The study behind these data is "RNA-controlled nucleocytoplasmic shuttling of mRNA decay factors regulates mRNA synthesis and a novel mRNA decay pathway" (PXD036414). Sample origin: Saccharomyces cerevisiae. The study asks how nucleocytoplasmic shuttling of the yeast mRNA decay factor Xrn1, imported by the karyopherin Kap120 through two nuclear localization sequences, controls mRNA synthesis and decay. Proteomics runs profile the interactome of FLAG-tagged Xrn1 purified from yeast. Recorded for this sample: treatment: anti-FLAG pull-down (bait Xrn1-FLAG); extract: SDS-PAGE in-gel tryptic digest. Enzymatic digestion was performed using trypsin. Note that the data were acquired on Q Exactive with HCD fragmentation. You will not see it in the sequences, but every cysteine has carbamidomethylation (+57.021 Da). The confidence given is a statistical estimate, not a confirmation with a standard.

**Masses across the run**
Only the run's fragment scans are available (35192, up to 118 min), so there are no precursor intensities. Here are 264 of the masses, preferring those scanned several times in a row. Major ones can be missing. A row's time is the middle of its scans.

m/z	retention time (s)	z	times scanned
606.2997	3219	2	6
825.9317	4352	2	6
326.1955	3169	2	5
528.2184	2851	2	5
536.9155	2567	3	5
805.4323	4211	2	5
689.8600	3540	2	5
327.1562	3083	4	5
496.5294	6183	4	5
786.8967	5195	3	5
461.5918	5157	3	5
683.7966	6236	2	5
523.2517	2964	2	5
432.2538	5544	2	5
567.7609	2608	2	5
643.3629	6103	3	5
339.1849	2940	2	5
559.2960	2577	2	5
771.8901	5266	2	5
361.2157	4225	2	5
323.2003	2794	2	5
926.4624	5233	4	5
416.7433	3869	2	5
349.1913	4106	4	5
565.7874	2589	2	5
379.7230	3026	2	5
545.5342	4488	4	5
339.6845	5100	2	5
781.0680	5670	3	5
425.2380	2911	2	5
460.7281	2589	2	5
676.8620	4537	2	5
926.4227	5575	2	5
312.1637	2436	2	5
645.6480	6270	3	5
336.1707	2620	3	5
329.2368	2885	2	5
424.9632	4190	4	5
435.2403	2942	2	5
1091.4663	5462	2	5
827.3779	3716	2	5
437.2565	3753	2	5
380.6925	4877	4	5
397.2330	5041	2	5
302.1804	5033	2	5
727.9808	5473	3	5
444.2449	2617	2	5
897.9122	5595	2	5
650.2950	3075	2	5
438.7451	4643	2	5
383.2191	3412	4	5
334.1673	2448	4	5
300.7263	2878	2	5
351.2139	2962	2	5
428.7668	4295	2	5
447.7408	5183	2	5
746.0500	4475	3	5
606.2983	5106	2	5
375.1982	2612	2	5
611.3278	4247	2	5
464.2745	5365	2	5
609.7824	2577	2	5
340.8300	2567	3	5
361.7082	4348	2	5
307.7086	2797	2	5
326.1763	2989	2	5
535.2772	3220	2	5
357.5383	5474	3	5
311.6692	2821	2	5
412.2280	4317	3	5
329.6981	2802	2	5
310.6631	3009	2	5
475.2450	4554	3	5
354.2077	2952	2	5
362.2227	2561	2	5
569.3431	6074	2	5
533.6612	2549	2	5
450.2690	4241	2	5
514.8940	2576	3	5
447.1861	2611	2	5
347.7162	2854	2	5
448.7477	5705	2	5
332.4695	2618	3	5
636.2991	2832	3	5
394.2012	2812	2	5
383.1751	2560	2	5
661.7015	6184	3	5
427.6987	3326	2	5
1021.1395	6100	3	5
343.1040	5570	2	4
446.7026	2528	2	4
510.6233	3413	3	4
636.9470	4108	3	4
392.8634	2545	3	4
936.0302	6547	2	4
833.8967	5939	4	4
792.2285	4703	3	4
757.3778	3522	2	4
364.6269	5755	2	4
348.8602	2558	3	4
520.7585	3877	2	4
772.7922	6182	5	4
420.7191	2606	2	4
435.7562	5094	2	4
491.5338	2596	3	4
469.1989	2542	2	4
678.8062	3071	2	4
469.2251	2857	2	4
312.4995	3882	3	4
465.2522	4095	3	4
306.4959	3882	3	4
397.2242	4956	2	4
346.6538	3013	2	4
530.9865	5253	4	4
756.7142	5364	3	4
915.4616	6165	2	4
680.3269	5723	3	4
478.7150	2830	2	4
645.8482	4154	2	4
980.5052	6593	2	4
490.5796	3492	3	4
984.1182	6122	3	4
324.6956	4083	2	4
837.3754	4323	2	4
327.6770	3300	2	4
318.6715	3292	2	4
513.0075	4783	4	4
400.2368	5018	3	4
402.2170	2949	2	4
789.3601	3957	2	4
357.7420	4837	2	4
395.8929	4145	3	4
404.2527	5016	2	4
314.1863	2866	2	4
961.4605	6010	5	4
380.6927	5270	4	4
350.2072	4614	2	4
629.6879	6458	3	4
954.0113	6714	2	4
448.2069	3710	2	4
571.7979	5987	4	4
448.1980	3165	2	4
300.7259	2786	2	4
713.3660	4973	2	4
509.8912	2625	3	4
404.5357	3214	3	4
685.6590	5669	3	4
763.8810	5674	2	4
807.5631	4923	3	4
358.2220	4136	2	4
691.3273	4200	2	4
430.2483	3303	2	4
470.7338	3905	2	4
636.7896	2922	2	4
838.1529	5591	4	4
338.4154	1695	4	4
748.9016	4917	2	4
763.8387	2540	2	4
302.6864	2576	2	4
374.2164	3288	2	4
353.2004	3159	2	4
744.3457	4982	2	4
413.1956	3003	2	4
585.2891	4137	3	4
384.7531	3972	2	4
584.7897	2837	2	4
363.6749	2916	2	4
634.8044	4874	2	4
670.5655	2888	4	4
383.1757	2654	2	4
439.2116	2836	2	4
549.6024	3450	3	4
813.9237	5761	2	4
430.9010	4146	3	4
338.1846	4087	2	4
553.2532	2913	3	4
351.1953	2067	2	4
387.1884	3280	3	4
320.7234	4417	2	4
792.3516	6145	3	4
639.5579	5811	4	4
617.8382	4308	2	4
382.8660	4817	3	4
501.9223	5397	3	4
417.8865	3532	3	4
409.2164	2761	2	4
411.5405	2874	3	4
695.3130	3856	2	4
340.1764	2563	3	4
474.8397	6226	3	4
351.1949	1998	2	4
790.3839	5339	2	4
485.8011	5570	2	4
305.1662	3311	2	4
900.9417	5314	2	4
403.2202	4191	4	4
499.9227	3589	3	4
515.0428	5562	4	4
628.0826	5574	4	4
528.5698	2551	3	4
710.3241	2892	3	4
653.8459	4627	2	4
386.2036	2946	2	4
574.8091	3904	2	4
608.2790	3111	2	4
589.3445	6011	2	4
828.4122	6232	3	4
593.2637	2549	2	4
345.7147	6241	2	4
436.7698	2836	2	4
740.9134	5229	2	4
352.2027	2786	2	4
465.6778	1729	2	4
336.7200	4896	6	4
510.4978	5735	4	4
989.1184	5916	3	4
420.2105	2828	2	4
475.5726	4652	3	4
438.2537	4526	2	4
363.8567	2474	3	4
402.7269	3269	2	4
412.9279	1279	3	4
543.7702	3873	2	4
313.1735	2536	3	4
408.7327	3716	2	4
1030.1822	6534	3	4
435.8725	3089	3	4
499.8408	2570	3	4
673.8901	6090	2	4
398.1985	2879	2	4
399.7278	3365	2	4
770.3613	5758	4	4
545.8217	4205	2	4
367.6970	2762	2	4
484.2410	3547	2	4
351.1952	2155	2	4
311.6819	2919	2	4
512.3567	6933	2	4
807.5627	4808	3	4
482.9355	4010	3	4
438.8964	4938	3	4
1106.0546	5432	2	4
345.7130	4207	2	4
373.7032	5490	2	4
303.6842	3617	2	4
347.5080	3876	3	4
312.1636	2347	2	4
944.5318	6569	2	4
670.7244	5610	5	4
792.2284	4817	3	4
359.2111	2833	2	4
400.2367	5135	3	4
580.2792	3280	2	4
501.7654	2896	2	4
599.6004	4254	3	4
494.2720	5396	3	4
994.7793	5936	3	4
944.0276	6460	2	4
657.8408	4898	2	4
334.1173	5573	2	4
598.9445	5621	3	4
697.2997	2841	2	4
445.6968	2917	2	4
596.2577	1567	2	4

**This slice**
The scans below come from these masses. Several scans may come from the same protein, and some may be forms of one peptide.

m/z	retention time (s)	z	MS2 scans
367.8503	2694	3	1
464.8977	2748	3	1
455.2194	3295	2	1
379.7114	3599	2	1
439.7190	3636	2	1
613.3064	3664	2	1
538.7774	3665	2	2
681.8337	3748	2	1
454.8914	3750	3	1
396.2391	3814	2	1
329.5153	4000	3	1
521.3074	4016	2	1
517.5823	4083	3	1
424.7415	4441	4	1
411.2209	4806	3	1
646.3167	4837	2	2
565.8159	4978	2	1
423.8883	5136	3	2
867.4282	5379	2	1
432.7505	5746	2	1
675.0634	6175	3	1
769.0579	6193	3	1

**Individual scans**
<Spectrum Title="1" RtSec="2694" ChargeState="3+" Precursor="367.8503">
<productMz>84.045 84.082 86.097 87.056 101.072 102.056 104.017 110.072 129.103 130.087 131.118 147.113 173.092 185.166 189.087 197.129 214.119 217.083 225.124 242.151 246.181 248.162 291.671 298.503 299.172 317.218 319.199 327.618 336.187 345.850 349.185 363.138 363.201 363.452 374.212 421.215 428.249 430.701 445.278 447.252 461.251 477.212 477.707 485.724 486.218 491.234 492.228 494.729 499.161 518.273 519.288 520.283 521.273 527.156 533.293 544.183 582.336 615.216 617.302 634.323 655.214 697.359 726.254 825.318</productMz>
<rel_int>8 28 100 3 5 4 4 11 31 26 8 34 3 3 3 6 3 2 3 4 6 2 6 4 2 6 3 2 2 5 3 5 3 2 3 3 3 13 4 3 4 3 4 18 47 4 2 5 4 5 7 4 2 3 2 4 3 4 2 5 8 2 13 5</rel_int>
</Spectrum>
Plausible peptides: unidentified

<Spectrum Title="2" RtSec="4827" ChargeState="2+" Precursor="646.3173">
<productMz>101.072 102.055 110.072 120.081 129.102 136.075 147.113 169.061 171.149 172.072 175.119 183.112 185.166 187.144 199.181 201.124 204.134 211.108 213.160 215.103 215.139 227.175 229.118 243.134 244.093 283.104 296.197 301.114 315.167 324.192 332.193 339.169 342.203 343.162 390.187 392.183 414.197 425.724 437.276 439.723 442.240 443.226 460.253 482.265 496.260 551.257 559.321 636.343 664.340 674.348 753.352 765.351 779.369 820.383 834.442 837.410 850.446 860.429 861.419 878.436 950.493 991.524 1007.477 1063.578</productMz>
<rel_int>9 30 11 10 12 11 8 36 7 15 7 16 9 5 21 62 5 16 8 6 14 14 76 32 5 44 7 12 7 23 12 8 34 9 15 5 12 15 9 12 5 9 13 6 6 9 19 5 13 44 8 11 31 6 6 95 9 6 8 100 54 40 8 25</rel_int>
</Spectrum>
Plausible peptides: {"EVNAPEYENVK": "70%", "something unlisted": "30%"}
Source protein: a variant or close relative of 60S ribosome subunit biogenesis protein NOP8 (NOP8, Q08287), if the peptide is right
Annotated peaks: a1 102.06 | y1-H2O 129.10 | Y immonium 136.08 | y1 147.11 | a2 201.12 | b2-H2O 211.11 | b2 229.12 | a3 315.17 | b3 343.16 | b4 414.20 | y7 2+ 439.72 | y7-H2O 860.43 | y7 878.44

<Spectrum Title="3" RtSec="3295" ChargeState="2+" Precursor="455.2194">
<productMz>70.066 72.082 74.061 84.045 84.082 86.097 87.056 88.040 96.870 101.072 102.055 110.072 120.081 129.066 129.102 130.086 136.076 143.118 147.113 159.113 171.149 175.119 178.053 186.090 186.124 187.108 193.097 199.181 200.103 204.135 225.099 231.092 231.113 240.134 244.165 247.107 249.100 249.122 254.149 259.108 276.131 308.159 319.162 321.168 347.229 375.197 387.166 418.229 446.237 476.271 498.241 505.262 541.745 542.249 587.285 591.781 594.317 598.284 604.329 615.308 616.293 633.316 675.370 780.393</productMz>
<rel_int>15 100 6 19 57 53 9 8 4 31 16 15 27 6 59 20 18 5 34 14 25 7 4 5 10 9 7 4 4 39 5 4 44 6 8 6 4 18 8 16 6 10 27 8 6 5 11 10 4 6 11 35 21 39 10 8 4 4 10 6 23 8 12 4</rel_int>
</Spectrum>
Plausible peptides: {"EFQSVDGK": "99%"}
Source protein: DNA-directed RNA polymerase III subunit RPC4 (RPC53, P25441)
Annotated peaks: V immonium 72.08 | E-H2O immonium 84.05 | K-NH3 immonium 84.08 | D immonium 88.04 | Q immonium 101.07 | a1 102.06 | F immonium 120.08 | y1-H2O 129.10 | y1-NH3 130.09 | y1 147.11 | y2-NH3 187.11 | y2 204.14 | a2 249.12 | b2-H2O 259.11 | y6-H2O 2+ 308.16 | y3 319.16 | b3-H2O 387.17 | y4 418.23 | y5 505.26 | y6-H2O 615.31 | y6-NH3 616.29 | y6 633.32 | y7 780.39
Likely co-fragmented peptide: GKESANVAQESLK (3+, m/z 454.24): b2 186.12 | y3 347.23 | y4 476.27 | y5 604.33 | y6 675.37

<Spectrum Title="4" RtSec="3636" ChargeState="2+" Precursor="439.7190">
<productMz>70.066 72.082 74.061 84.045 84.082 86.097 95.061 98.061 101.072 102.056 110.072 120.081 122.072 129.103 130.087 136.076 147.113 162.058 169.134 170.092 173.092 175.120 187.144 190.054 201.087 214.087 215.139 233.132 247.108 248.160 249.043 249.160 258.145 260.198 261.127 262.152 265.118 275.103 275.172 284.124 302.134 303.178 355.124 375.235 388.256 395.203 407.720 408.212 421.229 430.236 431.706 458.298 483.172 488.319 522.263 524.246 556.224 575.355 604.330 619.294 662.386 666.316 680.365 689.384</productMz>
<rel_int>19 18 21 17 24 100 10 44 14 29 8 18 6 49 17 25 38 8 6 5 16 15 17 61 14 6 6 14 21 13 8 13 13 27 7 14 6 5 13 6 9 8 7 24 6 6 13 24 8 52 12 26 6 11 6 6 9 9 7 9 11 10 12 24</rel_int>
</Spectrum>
Plausible peptides: {"(+42.01)-M(+15.99)DSVIQK": "99%"}
Source protein: 60S ribosome subunit biogenesis protein NOP8 (NOP8, Q08287)
Annotated peaks: V immonium 72.08 | Q-NH3 immonium 84.05 | K-NH3 immonium 84.08 | L/I immonium 86.10 | Q immonium 101.07 | y1-H2O 129.10 | y1-NH3 130.09 | y1 147.11 | a1 162.06 | b1 190.05 | y2-NH3 258.15 | y2 275.17 | internal-DSV-H2O 284.12 | internal-DSV 302.13 | y3 388.26 | p-CH4SO 2+ 407.72 | y6 689.38

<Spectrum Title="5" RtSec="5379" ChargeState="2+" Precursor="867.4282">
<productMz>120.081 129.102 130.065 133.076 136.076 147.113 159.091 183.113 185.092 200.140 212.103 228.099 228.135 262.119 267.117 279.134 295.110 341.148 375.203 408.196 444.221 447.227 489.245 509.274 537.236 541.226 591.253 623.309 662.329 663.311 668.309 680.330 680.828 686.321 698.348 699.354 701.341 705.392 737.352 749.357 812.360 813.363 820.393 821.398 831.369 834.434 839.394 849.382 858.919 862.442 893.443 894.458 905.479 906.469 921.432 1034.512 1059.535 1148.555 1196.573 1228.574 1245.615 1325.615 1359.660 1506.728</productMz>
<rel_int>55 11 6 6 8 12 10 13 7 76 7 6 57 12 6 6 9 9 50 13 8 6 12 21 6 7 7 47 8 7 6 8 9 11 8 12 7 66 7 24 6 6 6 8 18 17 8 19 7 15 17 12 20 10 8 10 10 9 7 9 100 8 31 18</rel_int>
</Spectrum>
Plausible peptides: {"NLFNPNEAEPVSQFK": "99%"}
Source protein: 60S ribosome subunit biogenesis protein NOP8 (NOP8, Q08287)
Annotated peaks: F immonium 120.08 | y1-H2O 129.10 | y1 147.11 | a2 200.14 | internal-NP 212.10 | b2 228.14 | internal-FN 262.12 | internal-PNE 341.15 | b3 375.20 | b4 489.25 | y4 509.27 | internal-PNEAE 541.23 | y11 2+ 623.31 | y12 2+ 680.33 | y12 2+ M+1 680.83 | y6 705.39 | b7-NH3 812.36 | b7-NH3 M+1 813.36 | y7 834.43 | p-NH3 2+ 858.92 | y8 905.48 | y9 1034.51 | y10 1148.56 | y11-NH3 1228.57 | y11 1245.62 | y12 1359.66 | y13 1506.73

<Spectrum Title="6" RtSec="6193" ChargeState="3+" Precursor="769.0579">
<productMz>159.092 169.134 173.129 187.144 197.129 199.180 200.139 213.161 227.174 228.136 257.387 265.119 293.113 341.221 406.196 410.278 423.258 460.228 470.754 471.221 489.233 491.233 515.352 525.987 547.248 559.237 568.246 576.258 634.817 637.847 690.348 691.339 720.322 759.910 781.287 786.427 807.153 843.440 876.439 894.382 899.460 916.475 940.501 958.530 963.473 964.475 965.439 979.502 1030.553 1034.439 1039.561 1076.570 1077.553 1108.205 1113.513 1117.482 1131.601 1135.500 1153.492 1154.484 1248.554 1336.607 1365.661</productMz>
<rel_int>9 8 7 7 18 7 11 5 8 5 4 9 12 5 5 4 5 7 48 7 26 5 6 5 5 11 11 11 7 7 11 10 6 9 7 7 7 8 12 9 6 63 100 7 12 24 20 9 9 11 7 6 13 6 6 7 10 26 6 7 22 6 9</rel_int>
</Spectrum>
Plausible peptides: {"CGQ(-17.03)ESHVLASTLVPGDLVHFR": "35%", "something unlisted": "65%"}
Source protein: Calcium-transporting ATPase 1 (PMR1, P13586), if the peptide is right
Annotated peaks: y8 2+ 470.75 | b11-H2O 2+ 568.25 | b7 781.29 | y6 786.43 | y7 843.44 | b8 894.38 | y8 940.50 | b10-H2O 1034.44 | y9 1039.56 | b11-H2O 1135.50 | b11 1153.49 | b12-H2O 1248.55 | b13 1365.66

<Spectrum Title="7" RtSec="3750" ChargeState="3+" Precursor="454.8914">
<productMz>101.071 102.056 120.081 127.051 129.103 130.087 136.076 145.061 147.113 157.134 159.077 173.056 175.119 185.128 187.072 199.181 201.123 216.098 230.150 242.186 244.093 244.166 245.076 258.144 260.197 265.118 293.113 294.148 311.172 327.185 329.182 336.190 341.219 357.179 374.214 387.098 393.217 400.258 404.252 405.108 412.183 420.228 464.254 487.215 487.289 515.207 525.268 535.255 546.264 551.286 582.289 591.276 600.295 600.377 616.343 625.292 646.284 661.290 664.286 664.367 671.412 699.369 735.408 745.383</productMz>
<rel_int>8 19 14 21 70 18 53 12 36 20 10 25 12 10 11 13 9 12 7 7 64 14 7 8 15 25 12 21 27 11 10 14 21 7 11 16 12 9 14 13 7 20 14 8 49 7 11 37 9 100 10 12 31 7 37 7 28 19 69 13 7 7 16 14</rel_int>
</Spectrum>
Plausible peptides: {"LKGEN(+0.98)GVEDCLK": "95%"}
Source protein: Isoleucine--tRNA ligase, cytoplasmic (ILS1, P09436)
Annotated peaks: E immonium 102.06 | y1-H2O 129.10 | y1-NH3 130.09 | y1 147.11 | b2 242.19 | y2 260.20 | internal-EDC-H2O 387.10 | internal-EDC 405.11 | y3 420.23 | b5-H2O 525.27 | y4 535.26 | b6-H2O 582.29 | b6 600.30 | y11 2+ 625.29 | y5-H2O 646.28 | b7 699.37

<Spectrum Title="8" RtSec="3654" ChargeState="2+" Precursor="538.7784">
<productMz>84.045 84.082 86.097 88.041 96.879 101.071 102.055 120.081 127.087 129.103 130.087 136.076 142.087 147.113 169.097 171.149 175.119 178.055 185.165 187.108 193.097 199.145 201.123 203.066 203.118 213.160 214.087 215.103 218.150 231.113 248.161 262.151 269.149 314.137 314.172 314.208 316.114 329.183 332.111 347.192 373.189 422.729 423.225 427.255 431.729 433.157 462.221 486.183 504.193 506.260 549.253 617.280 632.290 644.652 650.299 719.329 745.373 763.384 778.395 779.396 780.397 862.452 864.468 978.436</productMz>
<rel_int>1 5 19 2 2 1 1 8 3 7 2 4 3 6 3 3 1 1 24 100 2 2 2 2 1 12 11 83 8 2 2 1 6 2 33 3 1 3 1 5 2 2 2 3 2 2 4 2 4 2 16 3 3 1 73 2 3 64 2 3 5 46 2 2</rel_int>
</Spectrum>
Plausible peptides: {"DVVITSDEAK": "99%"}
Source protein: Isoleucine--tRNA ligase, cytoplasmic (ILS1, P09436)
Annotated peaks: E-H2O immonium 84.05 | K-NH3 immonium 84.08 | L/I immonium 86.10 | a1 88.04 | E immonium 102.06 | y1-H2O 129.10 | y1-NH3 130.09 | y1 147.11 | internal-VV-CO 171.15 | internal-VI-CO 185.17 | a2 187.11 | internal-VV 199.15 | y2-NH3 201.12 | internal-SD 203.07 | internal-VI 213.16 | b2 215.10 | y2 218.15 | b3 314.17 | internal-VIT 314.21 | internal-DEA 316.11 | y3-H2O 329.18 | internal-SDE 332.11 | y3 347.19 | y7-H2O 2+ 373.19 | y8-H2O 2+ 422.73 | b4 427.26 | y8 2+ 431.73 | internal-TSDE 433.16 | y4 462.22 | y5 549.25 | y6-H2O 632.29 | y6 650.30 | y7-H2O 745.37 | y7 763.38 | y8 862.45

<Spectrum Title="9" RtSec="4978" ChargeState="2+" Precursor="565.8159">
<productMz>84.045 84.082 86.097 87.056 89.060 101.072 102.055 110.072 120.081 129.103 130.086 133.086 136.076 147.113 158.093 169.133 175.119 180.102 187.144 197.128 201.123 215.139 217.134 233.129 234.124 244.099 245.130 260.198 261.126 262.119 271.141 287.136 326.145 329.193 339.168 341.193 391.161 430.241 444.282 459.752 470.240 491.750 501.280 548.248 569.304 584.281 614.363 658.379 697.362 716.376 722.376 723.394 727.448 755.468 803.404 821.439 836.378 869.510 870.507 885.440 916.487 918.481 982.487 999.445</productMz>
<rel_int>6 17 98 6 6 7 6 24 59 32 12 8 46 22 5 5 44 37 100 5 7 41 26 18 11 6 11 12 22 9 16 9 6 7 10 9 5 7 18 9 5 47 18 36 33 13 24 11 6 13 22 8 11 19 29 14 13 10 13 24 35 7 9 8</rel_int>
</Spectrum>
Plausible peptides: {"TILSFPNNPK": "99%"}
Source protein: Pre-mRNA-splicing factor RSE1 (RSE1, Q04693)
Annotated peaks: K-NH3 immonium 84.08 | L/I immonium 86.10 | N immonium 87.06 | F immonium 120.08 | y1-H2O 129.10 | y1-NH3 130.09 | y1 147.11 | a2 187.14 | b2-H2O 197.13 | b2 215.14 | internal-PNN 326.15 | y5 569.30 | y6 716.38 | y7 803.40 | y8 916.49

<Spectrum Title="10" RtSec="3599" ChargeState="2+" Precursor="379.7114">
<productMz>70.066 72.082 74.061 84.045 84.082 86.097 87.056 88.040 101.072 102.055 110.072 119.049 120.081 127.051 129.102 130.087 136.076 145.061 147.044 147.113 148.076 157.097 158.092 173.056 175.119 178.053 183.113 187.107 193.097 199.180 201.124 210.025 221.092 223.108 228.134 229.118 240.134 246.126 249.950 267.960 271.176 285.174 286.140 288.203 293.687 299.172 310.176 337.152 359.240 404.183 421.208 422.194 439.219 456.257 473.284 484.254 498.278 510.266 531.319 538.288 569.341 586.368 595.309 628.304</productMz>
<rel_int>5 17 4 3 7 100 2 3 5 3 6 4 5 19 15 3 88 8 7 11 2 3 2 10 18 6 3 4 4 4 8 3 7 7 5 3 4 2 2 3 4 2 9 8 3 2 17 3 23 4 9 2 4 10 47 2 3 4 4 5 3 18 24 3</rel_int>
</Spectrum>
Plausible peptides: {"GDLNAIR": "99%"}
Source protein: Isoleucine--tRNA ligase, cytoplasmic (ILS1, P09436)
Annotated peaks: L/I immonium 86.10 | N immonium 87.06 | D immonium 88.04 | a2 145.06 | y1-NH3 158.09 | b2 173.06 | y1 175.12 | internal-DL-CO 201.12 | internal-LN 228.13 | internal-DL 229.12 | y2-NH3 271.18 | y5-NH3 2+ 285.17 | b3 286.14 | y2 288.20 | y5 2+ 293.69 | internal-LNA 299.17 | y3 359.24 | y4-NH3 456.26 | y4 473.28 | y5-NH3 569.34 | y5 586.37

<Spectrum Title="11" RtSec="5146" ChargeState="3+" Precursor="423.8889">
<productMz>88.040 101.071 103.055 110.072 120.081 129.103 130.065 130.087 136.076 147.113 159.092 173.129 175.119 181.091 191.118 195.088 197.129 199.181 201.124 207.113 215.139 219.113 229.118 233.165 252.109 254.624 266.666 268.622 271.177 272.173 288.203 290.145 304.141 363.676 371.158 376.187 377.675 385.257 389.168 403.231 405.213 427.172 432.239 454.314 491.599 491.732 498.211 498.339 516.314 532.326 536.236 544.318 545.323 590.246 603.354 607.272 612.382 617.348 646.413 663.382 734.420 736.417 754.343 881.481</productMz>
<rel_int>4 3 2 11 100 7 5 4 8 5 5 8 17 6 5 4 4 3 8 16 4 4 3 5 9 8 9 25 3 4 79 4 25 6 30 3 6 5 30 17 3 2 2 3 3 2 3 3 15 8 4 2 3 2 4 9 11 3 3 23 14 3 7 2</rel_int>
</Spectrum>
Plausible peptides: {"HNHFAFIDIR": "99%"}
Source protein: 60S ribosome subunit biogenesis protein NOP8 (NOP8, Q08287)
Annotated peaks: D immonium 88.04 | H immonium 110.07 | F immonium 120.08 | y1 175.12 | internal-FA-CO 191.12 | b3 2+ 195.09 | internal-ID-CO 201.12 | internal-FA 219.11 | internal-ID 229.12 | b2 252.11 | b4 2+ 268.62 | y2-NH3 271.18 | y2 288.20 | b5 2+ 304.14 | b3-H2O 371.16 | internal-FID 376.19 | b6 2+ 377.68 | b3 389.17 | y3 403.23 | y7-H2O 2+ 432.24 | b8 2+ 491.73 | y4 516.31 | b4 536.24 | b5-NH3 590.25 | b5 607.27 | y5 663.38 | y6 734.42 | b6 754.34 | y7 881.48

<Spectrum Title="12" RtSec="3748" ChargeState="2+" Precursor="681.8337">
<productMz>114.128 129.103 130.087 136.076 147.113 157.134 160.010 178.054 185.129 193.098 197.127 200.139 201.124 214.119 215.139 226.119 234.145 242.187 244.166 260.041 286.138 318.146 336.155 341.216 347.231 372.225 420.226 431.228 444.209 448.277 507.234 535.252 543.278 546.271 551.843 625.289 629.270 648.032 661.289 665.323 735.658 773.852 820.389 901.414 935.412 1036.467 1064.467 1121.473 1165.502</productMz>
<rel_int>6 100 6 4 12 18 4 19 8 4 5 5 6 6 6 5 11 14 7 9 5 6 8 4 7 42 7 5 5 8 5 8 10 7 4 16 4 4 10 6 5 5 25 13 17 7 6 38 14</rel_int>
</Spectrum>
Same neutral mass as scan 7, at another charge and at about the same time. Recurring here: scan 7's b2, y1, y3, y4 and y11 2+.
Plausible peptides: {"LKGEN(+0.98)GVEDCLK": "99%"}
Source protein: Isoleucine--tRNA ligase, cytoplasmic (ILS1, P09436)
Annotated peaks: y1-H2O 129.10 | y1-NH3 130.09 | y1 147.11 | b2 242.19 | internal-GVE 286.14 | y3 420.23 | y4 535.25 | b5 543.28 | y11 2+ 625.29 | y7 820.39 | y8 935.41 | y9 1064.47 | y10 1121.47

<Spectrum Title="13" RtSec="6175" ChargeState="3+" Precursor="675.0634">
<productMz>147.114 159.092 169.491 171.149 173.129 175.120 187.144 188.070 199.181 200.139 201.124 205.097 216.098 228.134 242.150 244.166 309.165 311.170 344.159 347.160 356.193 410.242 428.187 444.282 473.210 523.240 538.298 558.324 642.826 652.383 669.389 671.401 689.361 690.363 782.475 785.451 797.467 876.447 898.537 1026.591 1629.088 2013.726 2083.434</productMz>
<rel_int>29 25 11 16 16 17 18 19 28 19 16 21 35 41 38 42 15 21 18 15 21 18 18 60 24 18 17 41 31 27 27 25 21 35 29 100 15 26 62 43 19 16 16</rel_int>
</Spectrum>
Plausible peptides: {"LQNLSILSQQLNLNPSIK": "90%"}
Source protein: Pre-mRNA-splicing factor RSE1 (RSE1, Q04693)
Annotated peaks: y1 147.11 | internal-LS-CO 173.13 | internal-NL-CO 200.14 | internal-LS 201.12 | internal-SQ 216.10 | internal-NL 228.13 | b2 242.15 | internal-SQQ 344.16 | b3 356.19 | y4 444.28 | b5-H2O 538.30 | y5 558.32 | b6 669.39 | y6 671.40 | b7 782.48 | y7 785.45 | y8 898.54 | y9 1026.59

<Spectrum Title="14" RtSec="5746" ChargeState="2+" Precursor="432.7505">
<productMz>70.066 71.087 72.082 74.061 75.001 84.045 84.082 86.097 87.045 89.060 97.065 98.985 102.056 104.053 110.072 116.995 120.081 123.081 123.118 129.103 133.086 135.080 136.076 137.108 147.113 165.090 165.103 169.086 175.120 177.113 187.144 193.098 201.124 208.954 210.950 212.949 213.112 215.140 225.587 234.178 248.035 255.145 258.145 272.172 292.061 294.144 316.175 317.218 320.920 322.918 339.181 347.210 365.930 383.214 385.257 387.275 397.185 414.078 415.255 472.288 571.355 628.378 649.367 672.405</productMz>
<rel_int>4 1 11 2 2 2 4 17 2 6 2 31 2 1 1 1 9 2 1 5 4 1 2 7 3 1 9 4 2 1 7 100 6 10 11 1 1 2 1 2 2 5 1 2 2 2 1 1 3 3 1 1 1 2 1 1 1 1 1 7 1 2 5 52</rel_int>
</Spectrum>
Plausible peptides: {"SKKQVM(+15.99)K": "90%"}
Source protein: Pheromone-regulated membrane protein 9 (PRM9, P39551)
Annotated peaks: V immonium 72.08 | Q-NH3 immonium 84.05 | K-NH3 immonium 84.08 | M immonium 104.05 | y1-H2O 129.10 | y1 147.11 | y2 294.14 | b4 472.29 | b5 571.36 | y5 649.37

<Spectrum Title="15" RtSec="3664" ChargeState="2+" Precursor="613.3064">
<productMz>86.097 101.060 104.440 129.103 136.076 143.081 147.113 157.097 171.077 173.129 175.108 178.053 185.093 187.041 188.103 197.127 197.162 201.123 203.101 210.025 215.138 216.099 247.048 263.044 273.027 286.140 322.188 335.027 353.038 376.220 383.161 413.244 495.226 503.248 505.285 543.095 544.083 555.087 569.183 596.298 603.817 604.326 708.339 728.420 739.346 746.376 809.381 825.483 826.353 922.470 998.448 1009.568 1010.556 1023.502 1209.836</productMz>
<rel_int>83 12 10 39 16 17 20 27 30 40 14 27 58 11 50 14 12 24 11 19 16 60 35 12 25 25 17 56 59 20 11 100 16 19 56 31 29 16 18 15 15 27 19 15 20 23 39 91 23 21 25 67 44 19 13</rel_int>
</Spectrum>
Plausible peptides: {"TTTITNVTSCK": "99%"}
Source protein: Kinesin-like protein KAR3 (KAR3, P17119)
Annotated peaks: L/I immonium 86.10 | y1-H2O 129.10 | y1 147.11 | a2 175.11 | b2-H2O 185.09 | b2 203.10 | b3-H2O 286.14 | y4 495.23 | y9-H2O 2+ 503.25 | y6 708.34 | y7 809.38 | y8 922.47 | y9 1023.50

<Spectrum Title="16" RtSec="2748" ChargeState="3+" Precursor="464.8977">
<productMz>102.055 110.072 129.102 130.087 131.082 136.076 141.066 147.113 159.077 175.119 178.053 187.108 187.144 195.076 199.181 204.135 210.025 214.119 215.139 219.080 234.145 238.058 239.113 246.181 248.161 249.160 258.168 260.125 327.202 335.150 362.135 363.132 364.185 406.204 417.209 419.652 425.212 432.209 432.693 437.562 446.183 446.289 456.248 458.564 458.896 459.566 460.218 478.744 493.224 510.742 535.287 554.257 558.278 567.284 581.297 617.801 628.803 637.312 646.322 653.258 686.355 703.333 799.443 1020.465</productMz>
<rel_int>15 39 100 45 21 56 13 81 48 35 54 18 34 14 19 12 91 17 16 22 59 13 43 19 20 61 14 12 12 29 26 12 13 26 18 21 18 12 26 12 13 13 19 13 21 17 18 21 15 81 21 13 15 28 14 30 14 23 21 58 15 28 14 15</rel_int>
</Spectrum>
Plausible peptides: {"TGTLTSNHM(+15.99)TVSK": "99%"}
Source protein: Calcium-transporting ATPase 1 (PMR1, P13586)
Annotated peaks: H immonium 110.07 | y1-H2O 129.10 | y1-NH3 130.09 | a2 131.08 | b2-H2O 141.07 | y1 147.11 | b2 159.08 | y2 234.15 | b3 260.13 | b5-H2O 456.25 | p-H2O 3+ 458.90 | y8 2+ 460.22 | y9-CH4SO 2+ 478.74 | y9 2+ 510.74 | y10-CH4SO 2+ 535.29 | y10-H2O 2+ 558.28 | y10 2+ 567.28 | y5 581.30 | y11 2+ 617.80 | y12-H2O 2+ 637.31 | y12 2+ 646.32 | y9 1020.47

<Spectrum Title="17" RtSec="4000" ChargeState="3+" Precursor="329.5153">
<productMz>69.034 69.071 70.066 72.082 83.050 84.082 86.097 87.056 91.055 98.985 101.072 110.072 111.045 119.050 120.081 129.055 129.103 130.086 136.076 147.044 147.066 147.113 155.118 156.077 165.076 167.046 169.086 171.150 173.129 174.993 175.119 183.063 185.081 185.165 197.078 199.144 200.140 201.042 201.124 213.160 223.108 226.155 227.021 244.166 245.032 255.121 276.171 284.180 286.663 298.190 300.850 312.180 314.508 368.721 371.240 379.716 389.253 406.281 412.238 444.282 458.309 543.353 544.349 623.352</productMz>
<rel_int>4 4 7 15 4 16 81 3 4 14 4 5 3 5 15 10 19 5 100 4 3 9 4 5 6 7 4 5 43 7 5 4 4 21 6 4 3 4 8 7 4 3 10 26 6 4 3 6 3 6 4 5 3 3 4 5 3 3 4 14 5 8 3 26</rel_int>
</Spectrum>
Plausible peptides: {"YSISNFKK": "95%"}
Source protein: Nonsense-mediated mRNA decay factor EBS1 (EBS1, Q03466)
Annotated peaks: K-NH3 immonium 84.08 | L/I immonium 86.10 | N immonium 87.06 | F immonium 120.08 | y1-H2O 129.10 | y1-NH3 130.09 | Y immonium 136.08 | y1 147.11 | a2 223.11 | y5 2+ 312.18 | y6 2+ 368.72 | y7 2+ 412.24 | y5 623.35

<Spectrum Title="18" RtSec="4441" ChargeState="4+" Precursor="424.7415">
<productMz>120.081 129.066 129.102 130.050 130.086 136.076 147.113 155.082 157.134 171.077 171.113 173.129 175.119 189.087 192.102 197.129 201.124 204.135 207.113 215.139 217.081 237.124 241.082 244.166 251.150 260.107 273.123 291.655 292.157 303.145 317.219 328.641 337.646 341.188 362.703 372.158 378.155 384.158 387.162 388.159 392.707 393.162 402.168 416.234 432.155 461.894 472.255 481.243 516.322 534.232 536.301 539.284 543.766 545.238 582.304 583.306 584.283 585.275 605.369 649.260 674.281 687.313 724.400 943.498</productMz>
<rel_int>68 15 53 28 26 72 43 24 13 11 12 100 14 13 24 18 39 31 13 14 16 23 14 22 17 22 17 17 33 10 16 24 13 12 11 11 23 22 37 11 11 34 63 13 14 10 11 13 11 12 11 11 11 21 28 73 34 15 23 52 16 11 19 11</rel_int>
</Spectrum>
Plausible peptides: {"KKPSPSFSITEHIPK": "90%"}
Source protein: Nonsense-mediated mRNA decay factor EBS1 (EBS1, Q03466)
Annotated peaks: F immonium 120.08 | b2 2+ 129.10 | y1-NH3 130.09 | y1 147.11 | y2 244.17 | y6 2+ 362.70 | y9 2+ 536.30 | y6 724.40

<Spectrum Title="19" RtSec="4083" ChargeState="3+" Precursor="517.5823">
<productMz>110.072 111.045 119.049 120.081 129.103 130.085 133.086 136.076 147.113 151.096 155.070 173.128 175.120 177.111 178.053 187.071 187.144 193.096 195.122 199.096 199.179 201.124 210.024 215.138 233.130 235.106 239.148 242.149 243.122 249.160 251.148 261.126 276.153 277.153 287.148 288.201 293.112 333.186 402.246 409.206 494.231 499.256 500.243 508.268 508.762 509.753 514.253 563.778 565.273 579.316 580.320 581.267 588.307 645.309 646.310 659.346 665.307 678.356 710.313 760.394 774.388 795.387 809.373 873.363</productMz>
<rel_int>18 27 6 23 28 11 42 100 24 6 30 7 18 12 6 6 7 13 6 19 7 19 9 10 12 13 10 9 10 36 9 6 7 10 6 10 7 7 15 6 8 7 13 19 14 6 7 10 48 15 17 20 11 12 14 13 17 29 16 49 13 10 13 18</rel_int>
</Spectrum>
Plausible peptides: {"HLENALYETM(+15.99)SAR": "99%"}
Source protein: Nonsense-mediated mRNA decay factor EBS1 (EBS1, Q03466)
Annotated peaks: H immonium 110.07 | Y immonium 136.08 | y1 175.12 | b2 251.15 | y3 333.19 | b4 494.23 | b5 565.27 | y5 581.27 | y6-CH4SO 646.31 | b6 678.36 | y6 710.31 | y7-CH4SO 809.37 | y7 873.36

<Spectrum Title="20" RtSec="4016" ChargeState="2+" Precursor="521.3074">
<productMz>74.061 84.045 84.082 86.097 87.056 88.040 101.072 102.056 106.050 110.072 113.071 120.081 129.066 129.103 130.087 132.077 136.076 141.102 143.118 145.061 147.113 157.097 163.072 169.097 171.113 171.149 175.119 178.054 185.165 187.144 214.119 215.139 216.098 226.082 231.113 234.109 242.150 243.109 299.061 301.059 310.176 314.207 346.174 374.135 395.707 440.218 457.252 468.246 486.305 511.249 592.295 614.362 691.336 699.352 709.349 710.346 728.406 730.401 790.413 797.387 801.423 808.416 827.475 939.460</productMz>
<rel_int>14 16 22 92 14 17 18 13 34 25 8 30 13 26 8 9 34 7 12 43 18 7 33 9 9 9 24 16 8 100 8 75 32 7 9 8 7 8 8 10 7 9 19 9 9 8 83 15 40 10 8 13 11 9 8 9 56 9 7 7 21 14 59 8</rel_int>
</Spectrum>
Plausible peptides: {"TLVNQPLTR": "99%"}
Source protein: Pre-mRNA-splicing factor RSE1 (RSE1, Q04693)
Annotated peaks: a1 74.06 | Q-NH3 immonium 84.05 | L/I immonium 86.10 | N immonium 87.06 | Q immonium 101.07 | y1 175.12 | a2 187.14 | b2 215.14 | b3 314.21 | y4 486.31 | y5 614.36 | y6 728.41 | y7 827.48

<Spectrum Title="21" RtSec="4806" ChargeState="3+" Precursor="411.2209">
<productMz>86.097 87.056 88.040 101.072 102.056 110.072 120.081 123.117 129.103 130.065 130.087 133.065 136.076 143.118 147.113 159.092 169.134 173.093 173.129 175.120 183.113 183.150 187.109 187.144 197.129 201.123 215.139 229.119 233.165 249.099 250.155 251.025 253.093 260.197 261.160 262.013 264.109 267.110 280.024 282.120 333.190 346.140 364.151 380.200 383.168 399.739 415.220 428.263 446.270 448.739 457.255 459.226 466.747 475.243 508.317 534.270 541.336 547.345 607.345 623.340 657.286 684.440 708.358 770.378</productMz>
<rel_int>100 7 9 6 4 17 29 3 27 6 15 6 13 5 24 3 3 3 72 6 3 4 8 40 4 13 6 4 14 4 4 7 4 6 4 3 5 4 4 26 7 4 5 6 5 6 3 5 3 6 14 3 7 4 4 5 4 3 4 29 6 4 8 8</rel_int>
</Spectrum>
Plausible peptides: {"SILFIDNHSGK selected as M+1": "65%", "something unlisted": "35%"}
Source protein: Pre-mRNA-splicing factor RSE1 (RSE1, Q04693), if the peptide is right
Annotated peaks: L/I immonium 86.10 | N immonium 87.06 | D immonium 88.04 | H immonium 110.07 | F immonium 120.08 | y1-H2O 129.10 | y1-NH3 130.09 | y1 147.11 | a2 173.13 | b2-H2O 183.11 | y2-NH3 187.11 | b2 201.12 | internal-ID 229.12 | internal-LF-CO 233.17 | internal-LF 261.16 | internal-HSG-H2O 264.11 | internal-HSG 282.12 | y8 2+ 459.23 | y6 657.29 | y7 770.38

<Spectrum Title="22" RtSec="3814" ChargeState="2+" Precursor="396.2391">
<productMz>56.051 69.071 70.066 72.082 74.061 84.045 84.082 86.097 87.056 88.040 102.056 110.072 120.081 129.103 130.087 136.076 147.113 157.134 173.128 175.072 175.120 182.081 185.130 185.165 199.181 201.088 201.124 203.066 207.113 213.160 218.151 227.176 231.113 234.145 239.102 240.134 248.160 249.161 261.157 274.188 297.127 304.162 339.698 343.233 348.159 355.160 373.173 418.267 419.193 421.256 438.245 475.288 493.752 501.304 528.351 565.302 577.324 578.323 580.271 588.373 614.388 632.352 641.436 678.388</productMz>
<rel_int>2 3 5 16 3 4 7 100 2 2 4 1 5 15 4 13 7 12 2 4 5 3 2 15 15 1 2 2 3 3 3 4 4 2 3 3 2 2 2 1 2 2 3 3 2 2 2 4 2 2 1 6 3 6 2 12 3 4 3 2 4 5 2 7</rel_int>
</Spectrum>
Plausible peptides: {"ILM(+15.99)SLAK": "95%"}
Source protein: High-affinity glutamine permease (GNP1, P48813)
Annotated peaks: K-NH3 immonium 84.08 | L/I immonium 86.10 | y1-H2O 129.10 | y1-NH3 130.09 | y1 147.11 | internal-LA-CO 157.13 | internal-LA 185.13 | a2 199.18 | y2-NH3 201.12 | y2 218.15 | b2 227.18 | y6 2+ 339.70 | internal-LM(+15.99)S 348.16 | y4 418.27 | internal-M(+15.99)SLA 419.19 | y5-CH4SO 501.30 | y5 565.30 | y6-CH4SO 614.39 | y6 678.39

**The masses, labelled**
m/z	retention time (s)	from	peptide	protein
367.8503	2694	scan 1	not assigned	-
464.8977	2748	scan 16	TGTLTSNHM(+15.99)TVSK	PMR1
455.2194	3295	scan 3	EFQSVDGK	RPC53
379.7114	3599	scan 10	GDLNAIR	ILS1
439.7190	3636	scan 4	(+42.01)-M(+15.99)DSVIQK	NOP8
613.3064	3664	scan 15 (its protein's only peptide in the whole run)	TTTITNVTSCK	KAR3 (rests on one peptide)
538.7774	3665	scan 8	DVVITSDEAK	ILS1
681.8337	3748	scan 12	LKGEN(+0.98)GVEDCLK	ILS1
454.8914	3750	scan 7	LKGEN(+0.98)GVEDCLK	ILS1
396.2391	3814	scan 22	ILM(+15.99)SLAK	GNP1
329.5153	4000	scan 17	YSISNFKK	EBS1
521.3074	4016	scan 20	TLVNQPLTR	RSE1
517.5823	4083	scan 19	HLENALYETM(+15.99)SAR	EBS1
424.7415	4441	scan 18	KKPSPSFSITEHIPK	EBS1
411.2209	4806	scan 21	SILFIDNHSGK selected as M+1 (uncertain)	RSE1, if the peptide is right
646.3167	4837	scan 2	EVNAPEYENVK (uncertain)	a variant or close relative of NOP8, if the peptide is right
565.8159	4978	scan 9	TILSFPNNPK	RSE1
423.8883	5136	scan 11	HNHFAFIDIR	NOP8
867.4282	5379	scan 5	NLFNPNEAEPVSQFK	NOP8
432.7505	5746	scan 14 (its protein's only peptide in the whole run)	SKKQVM(+15.99)K	PRM9 (rests on one peptide)
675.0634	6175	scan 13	LQNLSILSQQLNLNPSIK	RSE1
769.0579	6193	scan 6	CGQ(-17.03)ESHVLASTLVPGDLVHFR (only a guess)	PMR1, if the peptide is right

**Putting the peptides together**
- Scans 4, 5 and 11: 3 peptides of 60S ribosome subunit biogenesis protein NOP8 (NOP8, Q08287). These scans cover residues 1-7, 43-52 and 351-365 of its 484 residues. Scan 2 may belong here too.
- Scans 7, 8, 10 and 12: 3 peptides of Isoleucine--tRNA ligase, cytoplasmic (ILS1, P09436). These scans cover residues 742-753, 880-889 and 945-951 of its 1072 residues.
- Scans 9, 13 and 20: 3 peptides of Pre-mRNA-splicing factor RSE1 (RSE1, Q04693). These scans cover residues 173-181, 472-489 and 928-937 of its 1361 residues. Scan 21 may belong here too.
- Scans 17, 18 and 19: 3 peptides of Nonsense-mediated mRNA decay factor EBS1 (EBS1, Q03466). These scans cover residues 220-227, 355-367 and 481-495 of its 884 residues.